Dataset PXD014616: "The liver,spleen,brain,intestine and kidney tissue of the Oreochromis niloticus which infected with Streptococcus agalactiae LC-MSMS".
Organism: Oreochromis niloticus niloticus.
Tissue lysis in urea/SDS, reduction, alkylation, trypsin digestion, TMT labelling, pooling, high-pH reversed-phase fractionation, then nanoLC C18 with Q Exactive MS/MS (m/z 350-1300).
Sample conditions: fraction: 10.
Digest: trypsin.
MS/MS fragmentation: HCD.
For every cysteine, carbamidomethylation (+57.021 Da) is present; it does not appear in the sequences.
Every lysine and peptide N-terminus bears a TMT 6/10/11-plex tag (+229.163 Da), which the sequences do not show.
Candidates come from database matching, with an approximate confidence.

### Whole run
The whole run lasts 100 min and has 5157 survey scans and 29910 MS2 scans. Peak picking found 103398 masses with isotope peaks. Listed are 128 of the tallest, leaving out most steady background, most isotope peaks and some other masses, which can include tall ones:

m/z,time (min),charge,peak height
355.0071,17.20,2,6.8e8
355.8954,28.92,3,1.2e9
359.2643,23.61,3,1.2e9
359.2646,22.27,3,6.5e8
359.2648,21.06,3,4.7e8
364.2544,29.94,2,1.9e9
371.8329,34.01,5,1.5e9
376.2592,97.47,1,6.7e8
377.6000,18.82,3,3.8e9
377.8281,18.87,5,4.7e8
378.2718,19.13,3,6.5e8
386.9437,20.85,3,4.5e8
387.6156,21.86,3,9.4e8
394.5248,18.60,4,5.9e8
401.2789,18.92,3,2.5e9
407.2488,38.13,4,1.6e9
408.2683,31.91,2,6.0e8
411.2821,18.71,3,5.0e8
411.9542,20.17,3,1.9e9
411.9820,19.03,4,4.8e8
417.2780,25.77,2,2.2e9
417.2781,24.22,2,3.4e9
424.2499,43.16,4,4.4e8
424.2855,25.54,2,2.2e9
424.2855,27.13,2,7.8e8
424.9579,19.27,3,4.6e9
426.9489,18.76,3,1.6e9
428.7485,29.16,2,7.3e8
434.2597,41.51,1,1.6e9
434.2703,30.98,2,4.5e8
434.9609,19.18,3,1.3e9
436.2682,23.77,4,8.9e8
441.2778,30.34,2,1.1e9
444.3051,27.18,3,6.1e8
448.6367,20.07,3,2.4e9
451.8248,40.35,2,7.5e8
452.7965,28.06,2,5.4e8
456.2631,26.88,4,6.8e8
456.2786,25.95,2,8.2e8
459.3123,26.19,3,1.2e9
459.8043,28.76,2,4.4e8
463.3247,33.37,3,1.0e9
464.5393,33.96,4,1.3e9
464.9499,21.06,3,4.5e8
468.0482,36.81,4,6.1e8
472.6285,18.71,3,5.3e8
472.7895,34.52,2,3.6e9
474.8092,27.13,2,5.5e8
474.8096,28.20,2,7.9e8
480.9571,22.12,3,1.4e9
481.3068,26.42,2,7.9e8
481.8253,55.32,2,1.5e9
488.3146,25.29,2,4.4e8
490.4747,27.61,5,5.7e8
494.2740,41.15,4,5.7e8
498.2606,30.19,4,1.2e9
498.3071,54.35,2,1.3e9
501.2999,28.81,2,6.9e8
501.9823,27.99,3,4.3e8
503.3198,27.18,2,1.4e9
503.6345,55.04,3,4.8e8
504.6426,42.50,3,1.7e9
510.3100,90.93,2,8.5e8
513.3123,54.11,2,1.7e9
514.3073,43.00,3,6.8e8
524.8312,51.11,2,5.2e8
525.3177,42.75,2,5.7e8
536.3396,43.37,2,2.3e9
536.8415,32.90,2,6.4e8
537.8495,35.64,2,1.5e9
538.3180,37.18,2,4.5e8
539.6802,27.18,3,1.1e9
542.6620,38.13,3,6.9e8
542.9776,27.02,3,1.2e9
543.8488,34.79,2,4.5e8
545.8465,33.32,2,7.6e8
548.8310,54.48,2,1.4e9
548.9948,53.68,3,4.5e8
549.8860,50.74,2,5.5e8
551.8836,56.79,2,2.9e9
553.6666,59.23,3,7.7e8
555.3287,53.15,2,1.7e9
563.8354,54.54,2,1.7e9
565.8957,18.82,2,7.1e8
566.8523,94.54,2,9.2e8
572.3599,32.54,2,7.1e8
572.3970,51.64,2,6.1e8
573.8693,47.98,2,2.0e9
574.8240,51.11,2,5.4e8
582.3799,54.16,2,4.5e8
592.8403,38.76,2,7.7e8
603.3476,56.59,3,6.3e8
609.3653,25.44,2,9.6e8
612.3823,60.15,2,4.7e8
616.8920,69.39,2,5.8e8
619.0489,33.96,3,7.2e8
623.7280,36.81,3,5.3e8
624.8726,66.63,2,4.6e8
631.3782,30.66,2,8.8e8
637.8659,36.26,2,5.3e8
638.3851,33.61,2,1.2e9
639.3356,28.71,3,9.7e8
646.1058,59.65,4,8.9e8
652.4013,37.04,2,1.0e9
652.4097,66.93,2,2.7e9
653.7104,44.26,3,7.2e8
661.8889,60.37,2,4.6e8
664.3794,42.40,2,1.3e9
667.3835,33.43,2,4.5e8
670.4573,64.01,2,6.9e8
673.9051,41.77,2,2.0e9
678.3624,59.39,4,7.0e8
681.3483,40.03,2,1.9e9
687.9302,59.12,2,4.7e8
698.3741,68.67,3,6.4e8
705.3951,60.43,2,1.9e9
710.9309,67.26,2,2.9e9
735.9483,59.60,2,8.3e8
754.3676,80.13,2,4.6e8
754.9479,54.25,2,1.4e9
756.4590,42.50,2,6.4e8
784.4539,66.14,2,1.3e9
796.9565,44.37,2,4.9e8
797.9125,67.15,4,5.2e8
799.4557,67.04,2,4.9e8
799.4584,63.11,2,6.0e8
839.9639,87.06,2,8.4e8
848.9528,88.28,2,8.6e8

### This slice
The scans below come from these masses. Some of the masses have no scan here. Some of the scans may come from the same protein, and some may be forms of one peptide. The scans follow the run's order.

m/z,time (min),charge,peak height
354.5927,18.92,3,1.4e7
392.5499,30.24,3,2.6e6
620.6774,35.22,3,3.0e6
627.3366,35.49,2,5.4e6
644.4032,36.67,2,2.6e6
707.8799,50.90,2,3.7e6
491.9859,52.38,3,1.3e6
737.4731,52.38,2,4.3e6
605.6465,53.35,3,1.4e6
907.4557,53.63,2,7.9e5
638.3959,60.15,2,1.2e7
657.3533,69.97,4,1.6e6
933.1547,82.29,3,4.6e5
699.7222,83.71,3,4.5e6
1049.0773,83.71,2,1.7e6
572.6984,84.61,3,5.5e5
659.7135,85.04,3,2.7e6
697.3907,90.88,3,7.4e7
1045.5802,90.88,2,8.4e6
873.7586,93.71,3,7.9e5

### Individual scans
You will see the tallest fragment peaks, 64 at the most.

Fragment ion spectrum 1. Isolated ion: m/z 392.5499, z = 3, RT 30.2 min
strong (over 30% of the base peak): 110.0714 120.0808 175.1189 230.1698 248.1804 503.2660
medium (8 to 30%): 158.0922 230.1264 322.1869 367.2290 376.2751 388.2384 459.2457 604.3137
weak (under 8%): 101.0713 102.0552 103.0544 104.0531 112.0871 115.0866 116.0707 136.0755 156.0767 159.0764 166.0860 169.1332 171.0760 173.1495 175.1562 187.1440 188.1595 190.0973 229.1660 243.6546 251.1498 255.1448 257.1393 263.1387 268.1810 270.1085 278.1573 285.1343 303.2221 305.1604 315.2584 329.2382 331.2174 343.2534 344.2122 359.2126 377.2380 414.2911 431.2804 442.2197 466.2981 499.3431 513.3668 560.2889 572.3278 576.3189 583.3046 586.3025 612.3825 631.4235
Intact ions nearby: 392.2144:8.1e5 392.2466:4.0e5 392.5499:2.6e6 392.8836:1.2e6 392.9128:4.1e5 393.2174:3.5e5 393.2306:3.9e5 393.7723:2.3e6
First choice: TGDTLHFR (secure, 98%)
Source protein: Complement factor H (CFH, A0A7D3QKU8)
Ion assignments: y1 at 175.12 | y2 at 322.19 | y3 at 459.25 | y3++ at 230.13 | y4 at 572.33 | b1 at 331.22 | b2 at 388.24 | b3 at 503.27 | b4 at 604.31 | y1-NH3 at 158.09 | y2-NH3 at 305.16 | y3-NH3 at 442.22 | y4-NH3++ at 278.16 | b4-H2O at 586.30 | a1 at 303.22 | a4 at 576.32 | internal-LH at 251.15 | internal-HF-CO at 257.14 | internal-HF at 285.13 | immonium H at 110.07 | immonium R-NH3 at 112.09 | immonium F at 120.08 | tag ion at 230.17

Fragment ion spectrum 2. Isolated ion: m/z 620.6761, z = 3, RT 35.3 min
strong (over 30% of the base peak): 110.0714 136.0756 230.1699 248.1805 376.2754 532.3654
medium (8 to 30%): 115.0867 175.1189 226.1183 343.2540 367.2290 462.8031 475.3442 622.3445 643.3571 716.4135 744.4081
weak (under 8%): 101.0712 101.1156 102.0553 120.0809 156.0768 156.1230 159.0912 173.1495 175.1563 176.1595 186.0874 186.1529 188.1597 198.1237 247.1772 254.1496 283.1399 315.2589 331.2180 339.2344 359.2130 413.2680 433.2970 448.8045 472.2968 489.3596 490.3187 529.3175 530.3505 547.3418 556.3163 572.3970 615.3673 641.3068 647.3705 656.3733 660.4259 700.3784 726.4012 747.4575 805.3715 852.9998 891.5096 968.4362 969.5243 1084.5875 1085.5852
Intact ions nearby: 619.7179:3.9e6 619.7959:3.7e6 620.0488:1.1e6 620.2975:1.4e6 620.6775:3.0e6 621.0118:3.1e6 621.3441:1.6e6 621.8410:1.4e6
First choice: LEGNTPQGSSQGVK (secure, 99%)
Source protein: small monomeric GTPase (RAB8A, I3KQI8)
Ion assignments: y1 at 376.28 | y2 at 475.34 | y3 at 532.37 | y4 at 660.43 | y5 at 747.46 | y7 at 891.51 | b1 at 343.25 | b2 at 472.30 | b3 at 529.32 | b4 at 643.36 | b5 at 744.41 | b7 at 969.52 | b5-H2O at 726.40 | a1 at 315.26 | a4 at 615.37 | a5 at 716.41 | internal-PQG at 283.14 | immonium Q at 101.07 | immonium E at 102.06 | tag ion at 230.17

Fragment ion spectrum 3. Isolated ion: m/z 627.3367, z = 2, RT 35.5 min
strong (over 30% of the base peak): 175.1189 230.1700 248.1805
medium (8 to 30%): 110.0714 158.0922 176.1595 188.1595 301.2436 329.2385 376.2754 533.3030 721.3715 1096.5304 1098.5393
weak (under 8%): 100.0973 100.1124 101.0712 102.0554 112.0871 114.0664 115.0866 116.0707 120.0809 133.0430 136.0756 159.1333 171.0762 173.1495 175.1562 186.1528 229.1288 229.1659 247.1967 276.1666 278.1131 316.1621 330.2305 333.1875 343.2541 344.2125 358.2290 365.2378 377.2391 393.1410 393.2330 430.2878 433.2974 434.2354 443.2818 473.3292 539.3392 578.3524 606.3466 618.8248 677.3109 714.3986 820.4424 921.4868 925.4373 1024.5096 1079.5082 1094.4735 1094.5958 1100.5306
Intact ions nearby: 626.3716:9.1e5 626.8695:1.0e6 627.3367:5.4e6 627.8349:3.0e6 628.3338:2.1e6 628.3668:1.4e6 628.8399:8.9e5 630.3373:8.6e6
First choice: VNYDVTSAR (secure, 99%)
Source protein: Rho-associated protein kinase 1 (ROCK1, I3JSJ1)
Ion assignments: y1 at 175.12 | y3 at 333.19 | y4 at 434.24 | y5 at 533.30 | y8 at 925.44 | b1 at 329.24 | b2 at 443.28 | b3 at 606.35 | b4 at 721.37 | b5 at 820.44 | b6 at 921.49 | y1-NH3 at 158.09 | y2-NH3 at 229.13 | y3-NH3 at 316.16 | a1 at 301.24 | a3 at 578.35 | p-NH3++ at 618.82 | internal-NYD at 393.14 | immonium R-NH3 at 112.09 | immonium Y at 136.08 | tag ion at 230.17

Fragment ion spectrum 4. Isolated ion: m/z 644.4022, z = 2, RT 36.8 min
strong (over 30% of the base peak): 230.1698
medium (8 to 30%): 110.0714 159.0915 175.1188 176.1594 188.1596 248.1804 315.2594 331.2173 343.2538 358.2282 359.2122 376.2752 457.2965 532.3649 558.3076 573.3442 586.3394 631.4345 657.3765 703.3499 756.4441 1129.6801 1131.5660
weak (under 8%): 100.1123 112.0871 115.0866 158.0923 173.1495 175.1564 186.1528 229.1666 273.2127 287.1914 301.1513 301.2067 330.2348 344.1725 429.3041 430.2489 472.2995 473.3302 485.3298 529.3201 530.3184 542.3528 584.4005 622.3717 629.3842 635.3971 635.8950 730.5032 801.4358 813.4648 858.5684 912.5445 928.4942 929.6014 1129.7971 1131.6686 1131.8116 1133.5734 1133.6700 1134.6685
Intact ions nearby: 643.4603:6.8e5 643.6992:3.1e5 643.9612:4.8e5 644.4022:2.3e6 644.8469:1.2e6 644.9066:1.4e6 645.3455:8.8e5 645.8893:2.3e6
First choice: EAQVVGVK (secure, 99%)
Source protein: Medium-chain acyl-CoA ligase ACSF2, mitochondrial (ACSF2, I3KP51)
Ion assignments: y1 at 376.28 | y3 at 532.36 | y4 at 631.43 | y5 at 730.50 | y7 at 929.60 | b1 at 359.21 | b2 at 430.25 | b3 at 558.31 | b4 at 657.38 | b5 at 756.44 | b6 at 813.46 | a1 at 331.22 | a3 at 530.32 | a4 at 629.38 | p-H2O++ at 635.40 | p-NH3++ at 635.90 | tag ion at 230.17

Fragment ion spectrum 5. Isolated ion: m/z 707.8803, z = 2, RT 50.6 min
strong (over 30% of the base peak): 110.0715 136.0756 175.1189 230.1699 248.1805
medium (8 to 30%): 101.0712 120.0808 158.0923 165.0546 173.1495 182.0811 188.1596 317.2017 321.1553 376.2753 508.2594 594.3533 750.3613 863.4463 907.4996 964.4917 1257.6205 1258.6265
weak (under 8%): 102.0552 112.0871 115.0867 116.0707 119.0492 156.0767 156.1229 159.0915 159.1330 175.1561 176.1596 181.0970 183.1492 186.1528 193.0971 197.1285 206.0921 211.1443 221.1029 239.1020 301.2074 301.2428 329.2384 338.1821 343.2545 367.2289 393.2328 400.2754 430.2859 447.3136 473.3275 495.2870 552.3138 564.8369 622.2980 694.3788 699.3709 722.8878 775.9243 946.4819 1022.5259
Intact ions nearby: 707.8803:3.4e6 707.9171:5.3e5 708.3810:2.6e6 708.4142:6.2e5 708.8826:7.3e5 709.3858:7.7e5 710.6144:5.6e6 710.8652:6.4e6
First choice: YDNQLTIYR (secure, 99%)
Source protein: Si:dkey-93h22.7 (A0A669DKJ5)
Ion assignments: y1 at 175.12 | y2 at 338.18 | y4 at 552.31 | y7 at 907.50 | y8 at 1022.53 | b1 at 393.23 | b2 at 508.26 | b3 at 622.30 | b4 at 750.36 | b5 at 863.45 | b6 at 964.49 | y1-NH3 at 158.09 | y2-NH3 at 321.16 | b6-H2O at 946.48 | p-NH3++ at 699.37 | immonium Q at 101.07 | immonium R-NH3 at 112.09 | immonium Y at 136.08 | tag ion at 230.17

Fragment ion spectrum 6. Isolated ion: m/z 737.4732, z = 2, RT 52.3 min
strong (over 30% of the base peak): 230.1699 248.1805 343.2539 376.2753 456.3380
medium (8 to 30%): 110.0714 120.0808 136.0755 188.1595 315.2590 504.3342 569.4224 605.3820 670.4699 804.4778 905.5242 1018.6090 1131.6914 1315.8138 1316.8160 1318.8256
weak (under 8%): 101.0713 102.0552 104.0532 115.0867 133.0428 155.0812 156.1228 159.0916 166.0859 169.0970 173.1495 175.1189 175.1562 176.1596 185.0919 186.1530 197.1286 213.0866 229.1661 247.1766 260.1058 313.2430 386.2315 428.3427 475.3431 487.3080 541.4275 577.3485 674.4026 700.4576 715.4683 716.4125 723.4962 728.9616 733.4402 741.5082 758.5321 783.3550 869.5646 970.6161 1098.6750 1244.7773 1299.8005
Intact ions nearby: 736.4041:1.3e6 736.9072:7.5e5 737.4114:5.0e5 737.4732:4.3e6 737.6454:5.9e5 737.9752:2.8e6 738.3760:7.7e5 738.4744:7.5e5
First choice: LLITAQTQK (secure, 99%)
Source protein: Erlin-1 (ERLIN1, A0A669EK41)
Ion assignments: y1 at 376.28 | y2 at 504.33 | y3 at 605.38 | y4 at 733.44 | y5 at 804.48 | y6 at 905.52 | y7 at 1018.61 | y8 at 1131.69 | b1 at 343.25 | b2 at 456.34 | b3 at 569.42 | b4 at 670.47 | b5 at 741.51 | b6 at 869.56 | b7 at 970.62 | b8 at 1098.68 | y2-NH3 at 487.31 | y4-NH3 at 716.41 | b5-H2O at 723.50 | a1 at 315.26 | a2 at 428.34 | a3 at 541.43 | p-NH3++ at 728.96 | immonium Q at 101.07 | tag ion at 230.17

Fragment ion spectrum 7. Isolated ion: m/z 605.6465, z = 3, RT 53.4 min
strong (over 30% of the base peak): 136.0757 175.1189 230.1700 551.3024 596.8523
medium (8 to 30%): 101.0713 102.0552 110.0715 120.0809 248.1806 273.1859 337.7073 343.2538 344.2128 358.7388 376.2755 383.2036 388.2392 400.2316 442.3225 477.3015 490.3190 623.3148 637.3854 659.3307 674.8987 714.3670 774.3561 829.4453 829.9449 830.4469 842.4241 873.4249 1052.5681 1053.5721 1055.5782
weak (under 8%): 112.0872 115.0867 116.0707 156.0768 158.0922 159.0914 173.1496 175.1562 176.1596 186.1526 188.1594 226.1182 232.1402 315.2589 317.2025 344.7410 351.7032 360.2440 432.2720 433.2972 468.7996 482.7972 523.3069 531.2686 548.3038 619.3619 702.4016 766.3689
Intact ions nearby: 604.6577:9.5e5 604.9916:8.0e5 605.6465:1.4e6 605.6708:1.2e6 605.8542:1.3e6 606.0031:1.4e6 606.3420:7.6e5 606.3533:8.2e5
First choice: GTYYQVVDQMPQR via the M+1 peak (probable, 90%)
Source protein: Si:dkey-93h22.7 (A0A669DKJ5)
Ion assignments: y1 at 175.12 | y3 at 400.23 | y4 at 531.27 | y5 at 659.33 | y6 at 774.36 | y7 at 873.42 | b2 at 388.24 | b3 at 551.30 | b4 at 714.37 | b5 at 842.42 | y1-NH3 at 158.09 | y3-NH3 at 383.20 | a2 at 360.24 | a3 at 523.31 | immonium Q at 101.07 | immonium R-NH3 at 112.09 | immonium Y at 136.08 | tag ion at 230.17

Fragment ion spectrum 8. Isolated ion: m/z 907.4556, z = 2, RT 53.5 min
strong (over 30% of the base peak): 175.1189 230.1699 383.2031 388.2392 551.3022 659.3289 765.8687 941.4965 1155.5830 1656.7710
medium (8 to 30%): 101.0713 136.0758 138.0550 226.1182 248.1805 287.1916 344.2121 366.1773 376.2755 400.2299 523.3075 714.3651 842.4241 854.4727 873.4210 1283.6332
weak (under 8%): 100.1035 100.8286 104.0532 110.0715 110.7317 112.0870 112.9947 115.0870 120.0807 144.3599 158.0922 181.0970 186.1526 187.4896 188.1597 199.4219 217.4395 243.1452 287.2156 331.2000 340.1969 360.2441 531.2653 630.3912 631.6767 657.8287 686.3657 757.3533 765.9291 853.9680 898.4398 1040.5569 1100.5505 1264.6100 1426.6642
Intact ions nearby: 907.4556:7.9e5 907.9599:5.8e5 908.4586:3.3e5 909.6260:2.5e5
First choice: GTYYQVVDQMPQR (secure, 99%)
Source protein: Si:dkey-93h22.7 (A0A669DKJ5)
Ion assignments: y1 at 175.12 | y3 at 400.23 | y4 at 531.27 | y5 at 659.33 | y7 at 873.42 | y9 at 1100.55 | y11 at 1426.66 | b1 at 287.19 | b2 at 388.24 | b3 at 551.30 | b4 at 714.37 | b5 at 842.42 | b6 at 941.50 | b7 at 1040.56 | b8 at 1155.58 | y1-NH3 at 158.09 | y3-NH3 at 383.20 | a2 at 360.24 | a3 at 523.31 | a4 at 686.37 | internal-PQ at 226.12 | immonium Q at 101.07 | immonium M at 104.05 | immonium R-NH3 at 112.09 | immonium Y at 136.08 | tag ion at 230.17

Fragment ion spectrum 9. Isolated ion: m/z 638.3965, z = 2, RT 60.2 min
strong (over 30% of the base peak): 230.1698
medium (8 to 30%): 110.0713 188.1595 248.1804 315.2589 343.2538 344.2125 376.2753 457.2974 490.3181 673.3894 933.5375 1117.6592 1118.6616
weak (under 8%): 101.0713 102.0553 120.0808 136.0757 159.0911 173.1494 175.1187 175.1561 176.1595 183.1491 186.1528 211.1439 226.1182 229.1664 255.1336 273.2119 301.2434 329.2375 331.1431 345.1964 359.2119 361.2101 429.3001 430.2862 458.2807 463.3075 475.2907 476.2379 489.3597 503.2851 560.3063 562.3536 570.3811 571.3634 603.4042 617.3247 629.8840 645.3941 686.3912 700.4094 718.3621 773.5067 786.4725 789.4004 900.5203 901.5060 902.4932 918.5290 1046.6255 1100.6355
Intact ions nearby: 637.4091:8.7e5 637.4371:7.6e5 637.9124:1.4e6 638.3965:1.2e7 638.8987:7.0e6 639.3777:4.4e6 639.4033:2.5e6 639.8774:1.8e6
First choice: LDIESLK (favoured, 70%); or LLDESLK (outside chance, 5%)
Source protein: Spectrin beta chain (SPTBN4, A0A669CD96), if the peptide is right
Ion assignments, assuming the first: y1 at 376.28 | y2 at 489.36 | y6 at 933.54 | b1 at 343.25 | b2 at 458.28 | b3 at 571.36 | b4 at 700.41 | b6 at 900.52 | y4-H2O++ at 344.21 | a1 at 315.26 | a2 at 430.29 | p-NH3++ at 629.88 | immonium E at 102.06 | tag ion at 230.17

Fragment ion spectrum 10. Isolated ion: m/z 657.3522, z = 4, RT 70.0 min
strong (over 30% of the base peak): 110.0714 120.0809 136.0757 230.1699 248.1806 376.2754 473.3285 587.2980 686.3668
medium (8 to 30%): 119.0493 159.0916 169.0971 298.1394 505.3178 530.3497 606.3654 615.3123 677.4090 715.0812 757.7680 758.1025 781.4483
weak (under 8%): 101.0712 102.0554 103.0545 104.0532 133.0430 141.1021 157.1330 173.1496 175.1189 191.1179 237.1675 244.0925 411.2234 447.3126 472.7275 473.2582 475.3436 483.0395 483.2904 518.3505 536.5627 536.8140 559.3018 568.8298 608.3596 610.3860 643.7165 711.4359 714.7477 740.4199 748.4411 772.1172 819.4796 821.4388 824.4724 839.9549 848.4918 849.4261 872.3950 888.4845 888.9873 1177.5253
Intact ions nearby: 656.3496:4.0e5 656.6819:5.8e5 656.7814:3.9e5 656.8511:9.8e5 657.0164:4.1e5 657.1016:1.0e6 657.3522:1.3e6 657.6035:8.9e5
First choice: GGENVYPAEIEQFLHTHPK via the M+2 peak (secure, 98%)
Source protein: Medium-chain acyl-CoA ligase ACSF2, mitochondrial (ACSF2, I3KP51)
Ion assignments: y1 at 376.28 | y2 at 473.33 | y2++ at 237.17 | y3 at 610.39 | y4 at 711.44 | y5 at 848.49 | y12++ at 839.95 | y13++ at 888.48 | b3 at 473.26 | b4 at 587.30 | b5 at 686.37 | b6 at 849.43 | a4 at 559.30 | a6 at 821.44 | internal-PA-CO at 141.10 | internal-PA at 169.10 | internal-EN at 244.09 | internal-PAE at 298.14 | internal-PAEI at 411.22 | immonium Q at 101.07 | immonium E at 102.06 | immonium H at 110.07 | immonium F at 120.08 | immonium Y at 136.08 | tag ion at 230.17 | y13++ 13C at 888.99

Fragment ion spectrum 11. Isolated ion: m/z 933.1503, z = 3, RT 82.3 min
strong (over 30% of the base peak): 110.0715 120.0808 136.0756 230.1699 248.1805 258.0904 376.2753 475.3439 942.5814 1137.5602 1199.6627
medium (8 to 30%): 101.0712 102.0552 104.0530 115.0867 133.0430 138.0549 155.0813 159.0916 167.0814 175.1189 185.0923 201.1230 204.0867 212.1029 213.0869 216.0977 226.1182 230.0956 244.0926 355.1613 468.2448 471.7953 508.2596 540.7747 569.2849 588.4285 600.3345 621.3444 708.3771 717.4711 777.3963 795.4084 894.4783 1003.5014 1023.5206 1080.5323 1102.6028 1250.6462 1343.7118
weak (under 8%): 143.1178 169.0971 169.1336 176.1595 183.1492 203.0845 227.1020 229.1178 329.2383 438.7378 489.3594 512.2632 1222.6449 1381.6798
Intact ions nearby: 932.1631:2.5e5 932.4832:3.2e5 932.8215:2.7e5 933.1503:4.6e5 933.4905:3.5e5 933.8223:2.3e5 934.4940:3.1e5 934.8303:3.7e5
First choice: YDLSSVEGGIMAGSPCPQELVK via the M+2 peak (secure, 99%)
Source protein: Medium-chain acyl-CoA ligase ACSF2, mitochondrial (ACSF2, I3KP51)
Ion assignments: y1 at 376.28 | y2 at 475.34 | y3 at 588.43 | y4 at 717.47 | y6 at 942.58 | y6++ at 471.80 | y7 at 1102.60 | y8 at 1199.66 | y8++ at 600.33 | y10 at 1343.71 | b2 at 508.26 | b3 at 621.34 | b4 at 708.38 | b5 at 795.41 | b6 at 894.48 | b7 at 1023.52 | b8 at 1080.53 | b9 at 1137.56 | b10 at 1250.65 | b11 at 1381.68 | b5-H2O at 777.40 | a10 at 1222.64 | internal-SP-H2O at 167.08 | internal-SP at 185.09 | internal-LS at 201.12 | internal-MA at 203.08 | internal-AGS at 216.10 | internal-PQ at 226.12 | internal-DL at 229.12 | internal-PC-CO at 230.10 | internal-EGG at 244.09 | internal-PC at 258.09 | internal-PQE at 355.16 | internal-PQEL at 468.24 | immonium Q at 101.07 | immonium E at 102.06 | immonium M at 104.05 | immonium C(cam) at 133.04 | immonium Y at 136.08 | tag ion at 230.17

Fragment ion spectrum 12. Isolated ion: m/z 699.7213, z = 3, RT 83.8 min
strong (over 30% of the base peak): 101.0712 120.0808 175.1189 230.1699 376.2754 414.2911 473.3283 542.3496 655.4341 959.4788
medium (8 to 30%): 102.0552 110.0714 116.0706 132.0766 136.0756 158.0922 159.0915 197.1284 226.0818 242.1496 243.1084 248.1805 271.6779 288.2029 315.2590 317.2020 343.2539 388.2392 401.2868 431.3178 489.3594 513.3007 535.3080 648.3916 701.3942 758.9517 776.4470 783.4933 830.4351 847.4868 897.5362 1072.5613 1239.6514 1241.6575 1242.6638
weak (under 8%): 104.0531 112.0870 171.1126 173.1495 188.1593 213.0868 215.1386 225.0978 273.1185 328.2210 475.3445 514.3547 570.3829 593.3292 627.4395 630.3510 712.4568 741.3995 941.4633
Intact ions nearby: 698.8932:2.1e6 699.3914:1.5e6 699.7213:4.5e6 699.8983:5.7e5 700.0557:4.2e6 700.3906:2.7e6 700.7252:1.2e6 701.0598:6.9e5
First choice: IAQLQNQLEEANDLLR (secure, 99%)
Source protein: Rho-associated protein kinase 1 (ROCK1, I3JSJ1)
Ion assignments: y1 at 175.12 | y2 at 288.20 | y3 at 401.29 | y5 at 630.35 | y6 at 701.39 | y7 at 830.44 | y8 at 959.48 | y9 at 1072.56 | b1 at 343.25 | b2 at 414.29 | b3 at 542.35 | b4 at 655.43 | b5 at 783.49 | b6 at 897.54 | y1-NH3 at 158.09 | y8-H2O at 941.46 | a1 at 315.26 | a3 at 514.35 | a4 at 627.44 | immonium Q at 101.07 | immonium E at 102.06 | immonium R-NH3 at 112.09 | tag ion at 230.17

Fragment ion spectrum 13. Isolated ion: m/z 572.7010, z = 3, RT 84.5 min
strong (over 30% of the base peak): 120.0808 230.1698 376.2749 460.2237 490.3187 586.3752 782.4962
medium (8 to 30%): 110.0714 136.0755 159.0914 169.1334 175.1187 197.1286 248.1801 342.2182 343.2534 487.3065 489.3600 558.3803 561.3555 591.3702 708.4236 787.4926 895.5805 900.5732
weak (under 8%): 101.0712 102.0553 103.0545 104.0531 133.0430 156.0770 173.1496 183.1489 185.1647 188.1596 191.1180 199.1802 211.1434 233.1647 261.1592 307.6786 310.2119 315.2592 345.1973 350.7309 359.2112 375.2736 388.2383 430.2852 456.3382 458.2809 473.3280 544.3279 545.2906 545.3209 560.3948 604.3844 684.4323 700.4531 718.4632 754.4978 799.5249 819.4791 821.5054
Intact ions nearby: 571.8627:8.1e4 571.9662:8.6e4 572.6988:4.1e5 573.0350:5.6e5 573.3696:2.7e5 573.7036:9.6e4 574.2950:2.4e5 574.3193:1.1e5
First choice: LSGVPVLIFANK (secure, 99%)
Source protein: ADP-ribosylation factor-like protein 3 (ARL3, A0A669B2R1)
Ion assignments: y1 at 376.27 | y2 at 490.32 | y3 at 561.36 | y4 at 708.42 | y5 at 821.51 | b1 at 343.25 | b2 at 430.29 | b3 at 487.31 | b4 at 586.38 | b6 at 782.50 | b7 at 895.58 | y3-NH3 at 544.33 | a1 at 315.26 | a4 at 558.38 | a6 at 754.50 | internal-VP-CO at 169.13 | internal-VP at 197.13 | internal-IF-CO at 233.16 | internal-IF at 261.16 | internal-PVL at 310.21 | immonium F at 120.08 | tag ion at 230.17

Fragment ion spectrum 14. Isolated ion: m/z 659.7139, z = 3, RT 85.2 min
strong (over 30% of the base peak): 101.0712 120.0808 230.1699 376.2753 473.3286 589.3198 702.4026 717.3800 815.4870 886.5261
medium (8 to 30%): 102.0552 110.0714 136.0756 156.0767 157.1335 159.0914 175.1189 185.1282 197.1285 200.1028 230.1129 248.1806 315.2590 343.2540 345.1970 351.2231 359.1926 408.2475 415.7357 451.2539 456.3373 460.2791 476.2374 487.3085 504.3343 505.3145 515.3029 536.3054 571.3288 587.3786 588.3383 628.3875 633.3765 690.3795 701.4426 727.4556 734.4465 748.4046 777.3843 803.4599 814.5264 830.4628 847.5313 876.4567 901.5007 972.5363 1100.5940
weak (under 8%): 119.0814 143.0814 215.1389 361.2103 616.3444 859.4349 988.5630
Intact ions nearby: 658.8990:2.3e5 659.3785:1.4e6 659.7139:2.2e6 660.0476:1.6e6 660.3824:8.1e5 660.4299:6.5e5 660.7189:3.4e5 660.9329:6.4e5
First choice: DMLLLALTQDEQK via the M+1 peak (secure, 99%)
Source protein: Rho-associated protein kinase 1 (ROCK1, I3JSJ1)
Ion assignments: y1 at 376.28 | y2 at 504.33 | y3 at 633.38 | y4 at 748.40 | y5 at 876.46 | b1 at 345.20 | b2 at 476.24 | b3 at 589.32 | b4 at 702.40 | b5 at 815.49 | b6 at 886.53 | y2-NH3 at 487.31 | y3-NH3 at 616.34 | y5-NH3 at 859.43 | p++ at 988.56 | immonium Q at 101.07 | immonium E at 102.06 | tag ion at 230.17

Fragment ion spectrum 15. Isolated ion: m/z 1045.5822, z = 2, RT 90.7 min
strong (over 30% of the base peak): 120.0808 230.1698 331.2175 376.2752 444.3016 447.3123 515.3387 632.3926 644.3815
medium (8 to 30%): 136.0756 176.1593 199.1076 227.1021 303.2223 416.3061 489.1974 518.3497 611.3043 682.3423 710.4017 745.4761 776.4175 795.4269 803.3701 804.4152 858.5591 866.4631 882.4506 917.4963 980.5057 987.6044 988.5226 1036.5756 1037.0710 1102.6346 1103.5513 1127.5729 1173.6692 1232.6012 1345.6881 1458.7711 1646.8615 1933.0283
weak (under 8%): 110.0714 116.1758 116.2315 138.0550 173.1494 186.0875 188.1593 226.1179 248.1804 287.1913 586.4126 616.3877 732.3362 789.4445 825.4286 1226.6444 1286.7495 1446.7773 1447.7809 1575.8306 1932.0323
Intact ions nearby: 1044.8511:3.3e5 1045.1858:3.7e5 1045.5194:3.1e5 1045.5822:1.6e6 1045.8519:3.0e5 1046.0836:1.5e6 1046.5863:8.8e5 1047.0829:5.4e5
First choice: TIAECLADELINAAK (secure, 99%)
Source protein: Small ribosomal subunit protein uS7 (RPS5, A0A669CAN7)
Ion assignments: y1 at 376.28 | y2 at 447.31 | y3 at 518.35 | y4 at 632.39 | y5 at 745.48 | y6 at 858.56 | y7 at 987.60 | y8 at 1102.63 | y9 at 1173.67 | y10 at 1286.75 | y11 at 1446.78 | y12 at 1575.83 | y13 at 1646.86 | b1 at 331.22 | b2 at 444.30 | b3 at 515.34 | b4 at 644.38 | b5 at 804.42 | b6 at 917.50 | b8 at 1103.55 | b9 at 1232.60 | b10 at 1345.69 | b11 at 1458.77 | a1 at 303.22 | a2 at 416.31 | a4 at 616.39 | a5 at 776.42 | p-H2O++ at 1036.58 | p-NH3++ at 1037.07 | internal-NA at 186.09 | tag ion at 230.17 | y11 13C at 1447.78

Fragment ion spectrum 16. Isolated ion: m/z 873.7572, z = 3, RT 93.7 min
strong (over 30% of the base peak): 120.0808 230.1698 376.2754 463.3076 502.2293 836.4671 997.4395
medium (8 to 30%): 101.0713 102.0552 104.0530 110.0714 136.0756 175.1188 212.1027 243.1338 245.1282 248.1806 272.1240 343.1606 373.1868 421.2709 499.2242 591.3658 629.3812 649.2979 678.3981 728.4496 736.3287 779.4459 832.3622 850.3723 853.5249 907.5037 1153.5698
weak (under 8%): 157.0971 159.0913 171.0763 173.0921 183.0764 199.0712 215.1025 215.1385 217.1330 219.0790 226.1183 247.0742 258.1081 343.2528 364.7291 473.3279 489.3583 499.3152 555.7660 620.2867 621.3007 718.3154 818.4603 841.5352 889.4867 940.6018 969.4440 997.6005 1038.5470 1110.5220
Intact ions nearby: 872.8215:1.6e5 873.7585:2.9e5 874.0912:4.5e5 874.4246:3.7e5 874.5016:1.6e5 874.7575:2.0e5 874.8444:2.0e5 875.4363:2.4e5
First choice: no peptide assigned

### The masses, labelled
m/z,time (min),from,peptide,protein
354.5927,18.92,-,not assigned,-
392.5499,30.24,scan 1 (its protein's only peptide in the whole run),TGDTLHFR,CFH (rests on one peptide)
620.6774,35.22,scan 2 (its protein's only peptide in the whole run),LEGNTPQGSSQGVK,RAB8A (rests on one peptide)
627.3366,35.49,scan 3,VNYDVTSAR,ROCK1
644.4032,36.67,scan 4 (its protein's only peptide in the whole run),EAQVVGVK,ACSF2 (rests on one peptide)
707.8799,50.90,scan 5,YDNQLTIYR,Si:dkey-93h22.7 (A0A669DKJ5)
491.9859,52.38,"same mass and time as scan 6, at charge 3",LLITAQTQK,ERLIN1
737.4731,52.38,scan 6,LLITAQTQK,ERLIN1
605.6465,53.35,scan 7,GTYYQVVDQMPQR via the M+1 peak,Si:dkey-93h22.7 (A0A669DKJ5)
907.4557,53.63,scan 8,GTYYQVVDQMPQR,Si:dkey-93h22.7 (A0A669DKJ5)
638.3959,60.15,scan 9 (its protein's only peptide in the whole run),LDIESLK (uncertain),"SPTBN4, if the peptide is right (rests on one peptide)"
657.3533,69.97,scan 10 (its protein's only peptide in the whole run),GGENVYPAEIEQFLHTHPK via the M+2 peak,ACSF2 (rests on one peptide)
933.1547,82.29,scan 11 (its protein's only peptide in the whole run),YDLSSVEGGIMAGSPCPQELVK via the M+2 peak,ACSF2 (rests on one peptide)
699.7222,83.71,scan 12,IAQLQNQLEEANDLLR,ROCK1
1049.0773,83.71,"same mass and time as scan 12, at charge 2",IAQLQNQLEEANDLLR,ROCK1
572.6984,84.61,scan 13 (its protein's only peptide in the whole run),LSGVPVLIFANK,ARL3 (rests on one peptide)
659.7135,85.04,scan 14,DMLLLALTQDEQK via the M+1 peak,ROCK1
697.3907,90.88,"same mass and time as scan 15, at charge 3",TIAECLADELINAAK,RPS5
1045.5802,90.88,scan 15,TIAECLADELINAAK,RPS5
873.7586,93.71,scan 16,not assigned,-

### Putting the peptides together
- Scans 3, 12 and 14: 3 peptides of Rho-associated protein kinase 1 (ROCK1, I3JSJ1). These scans cover residues 533-548 and 1284-1305 of its 1353 residues.
- Scans 4, 10 and 11: 3 peptides of Medium-chain acyl-CoA ligase ACSF2, mitochondrial (ACSF2, I3KP51). These scans cover residues 365-386, 509-527 and 530-537 of its 608 residues.
- Scans 5, 7 and 8: 2 peptides of Si:dkey-93h22.7 (A0A669DKJ5). These scans cover residues 191-199 and 375-387 of its 506 residues.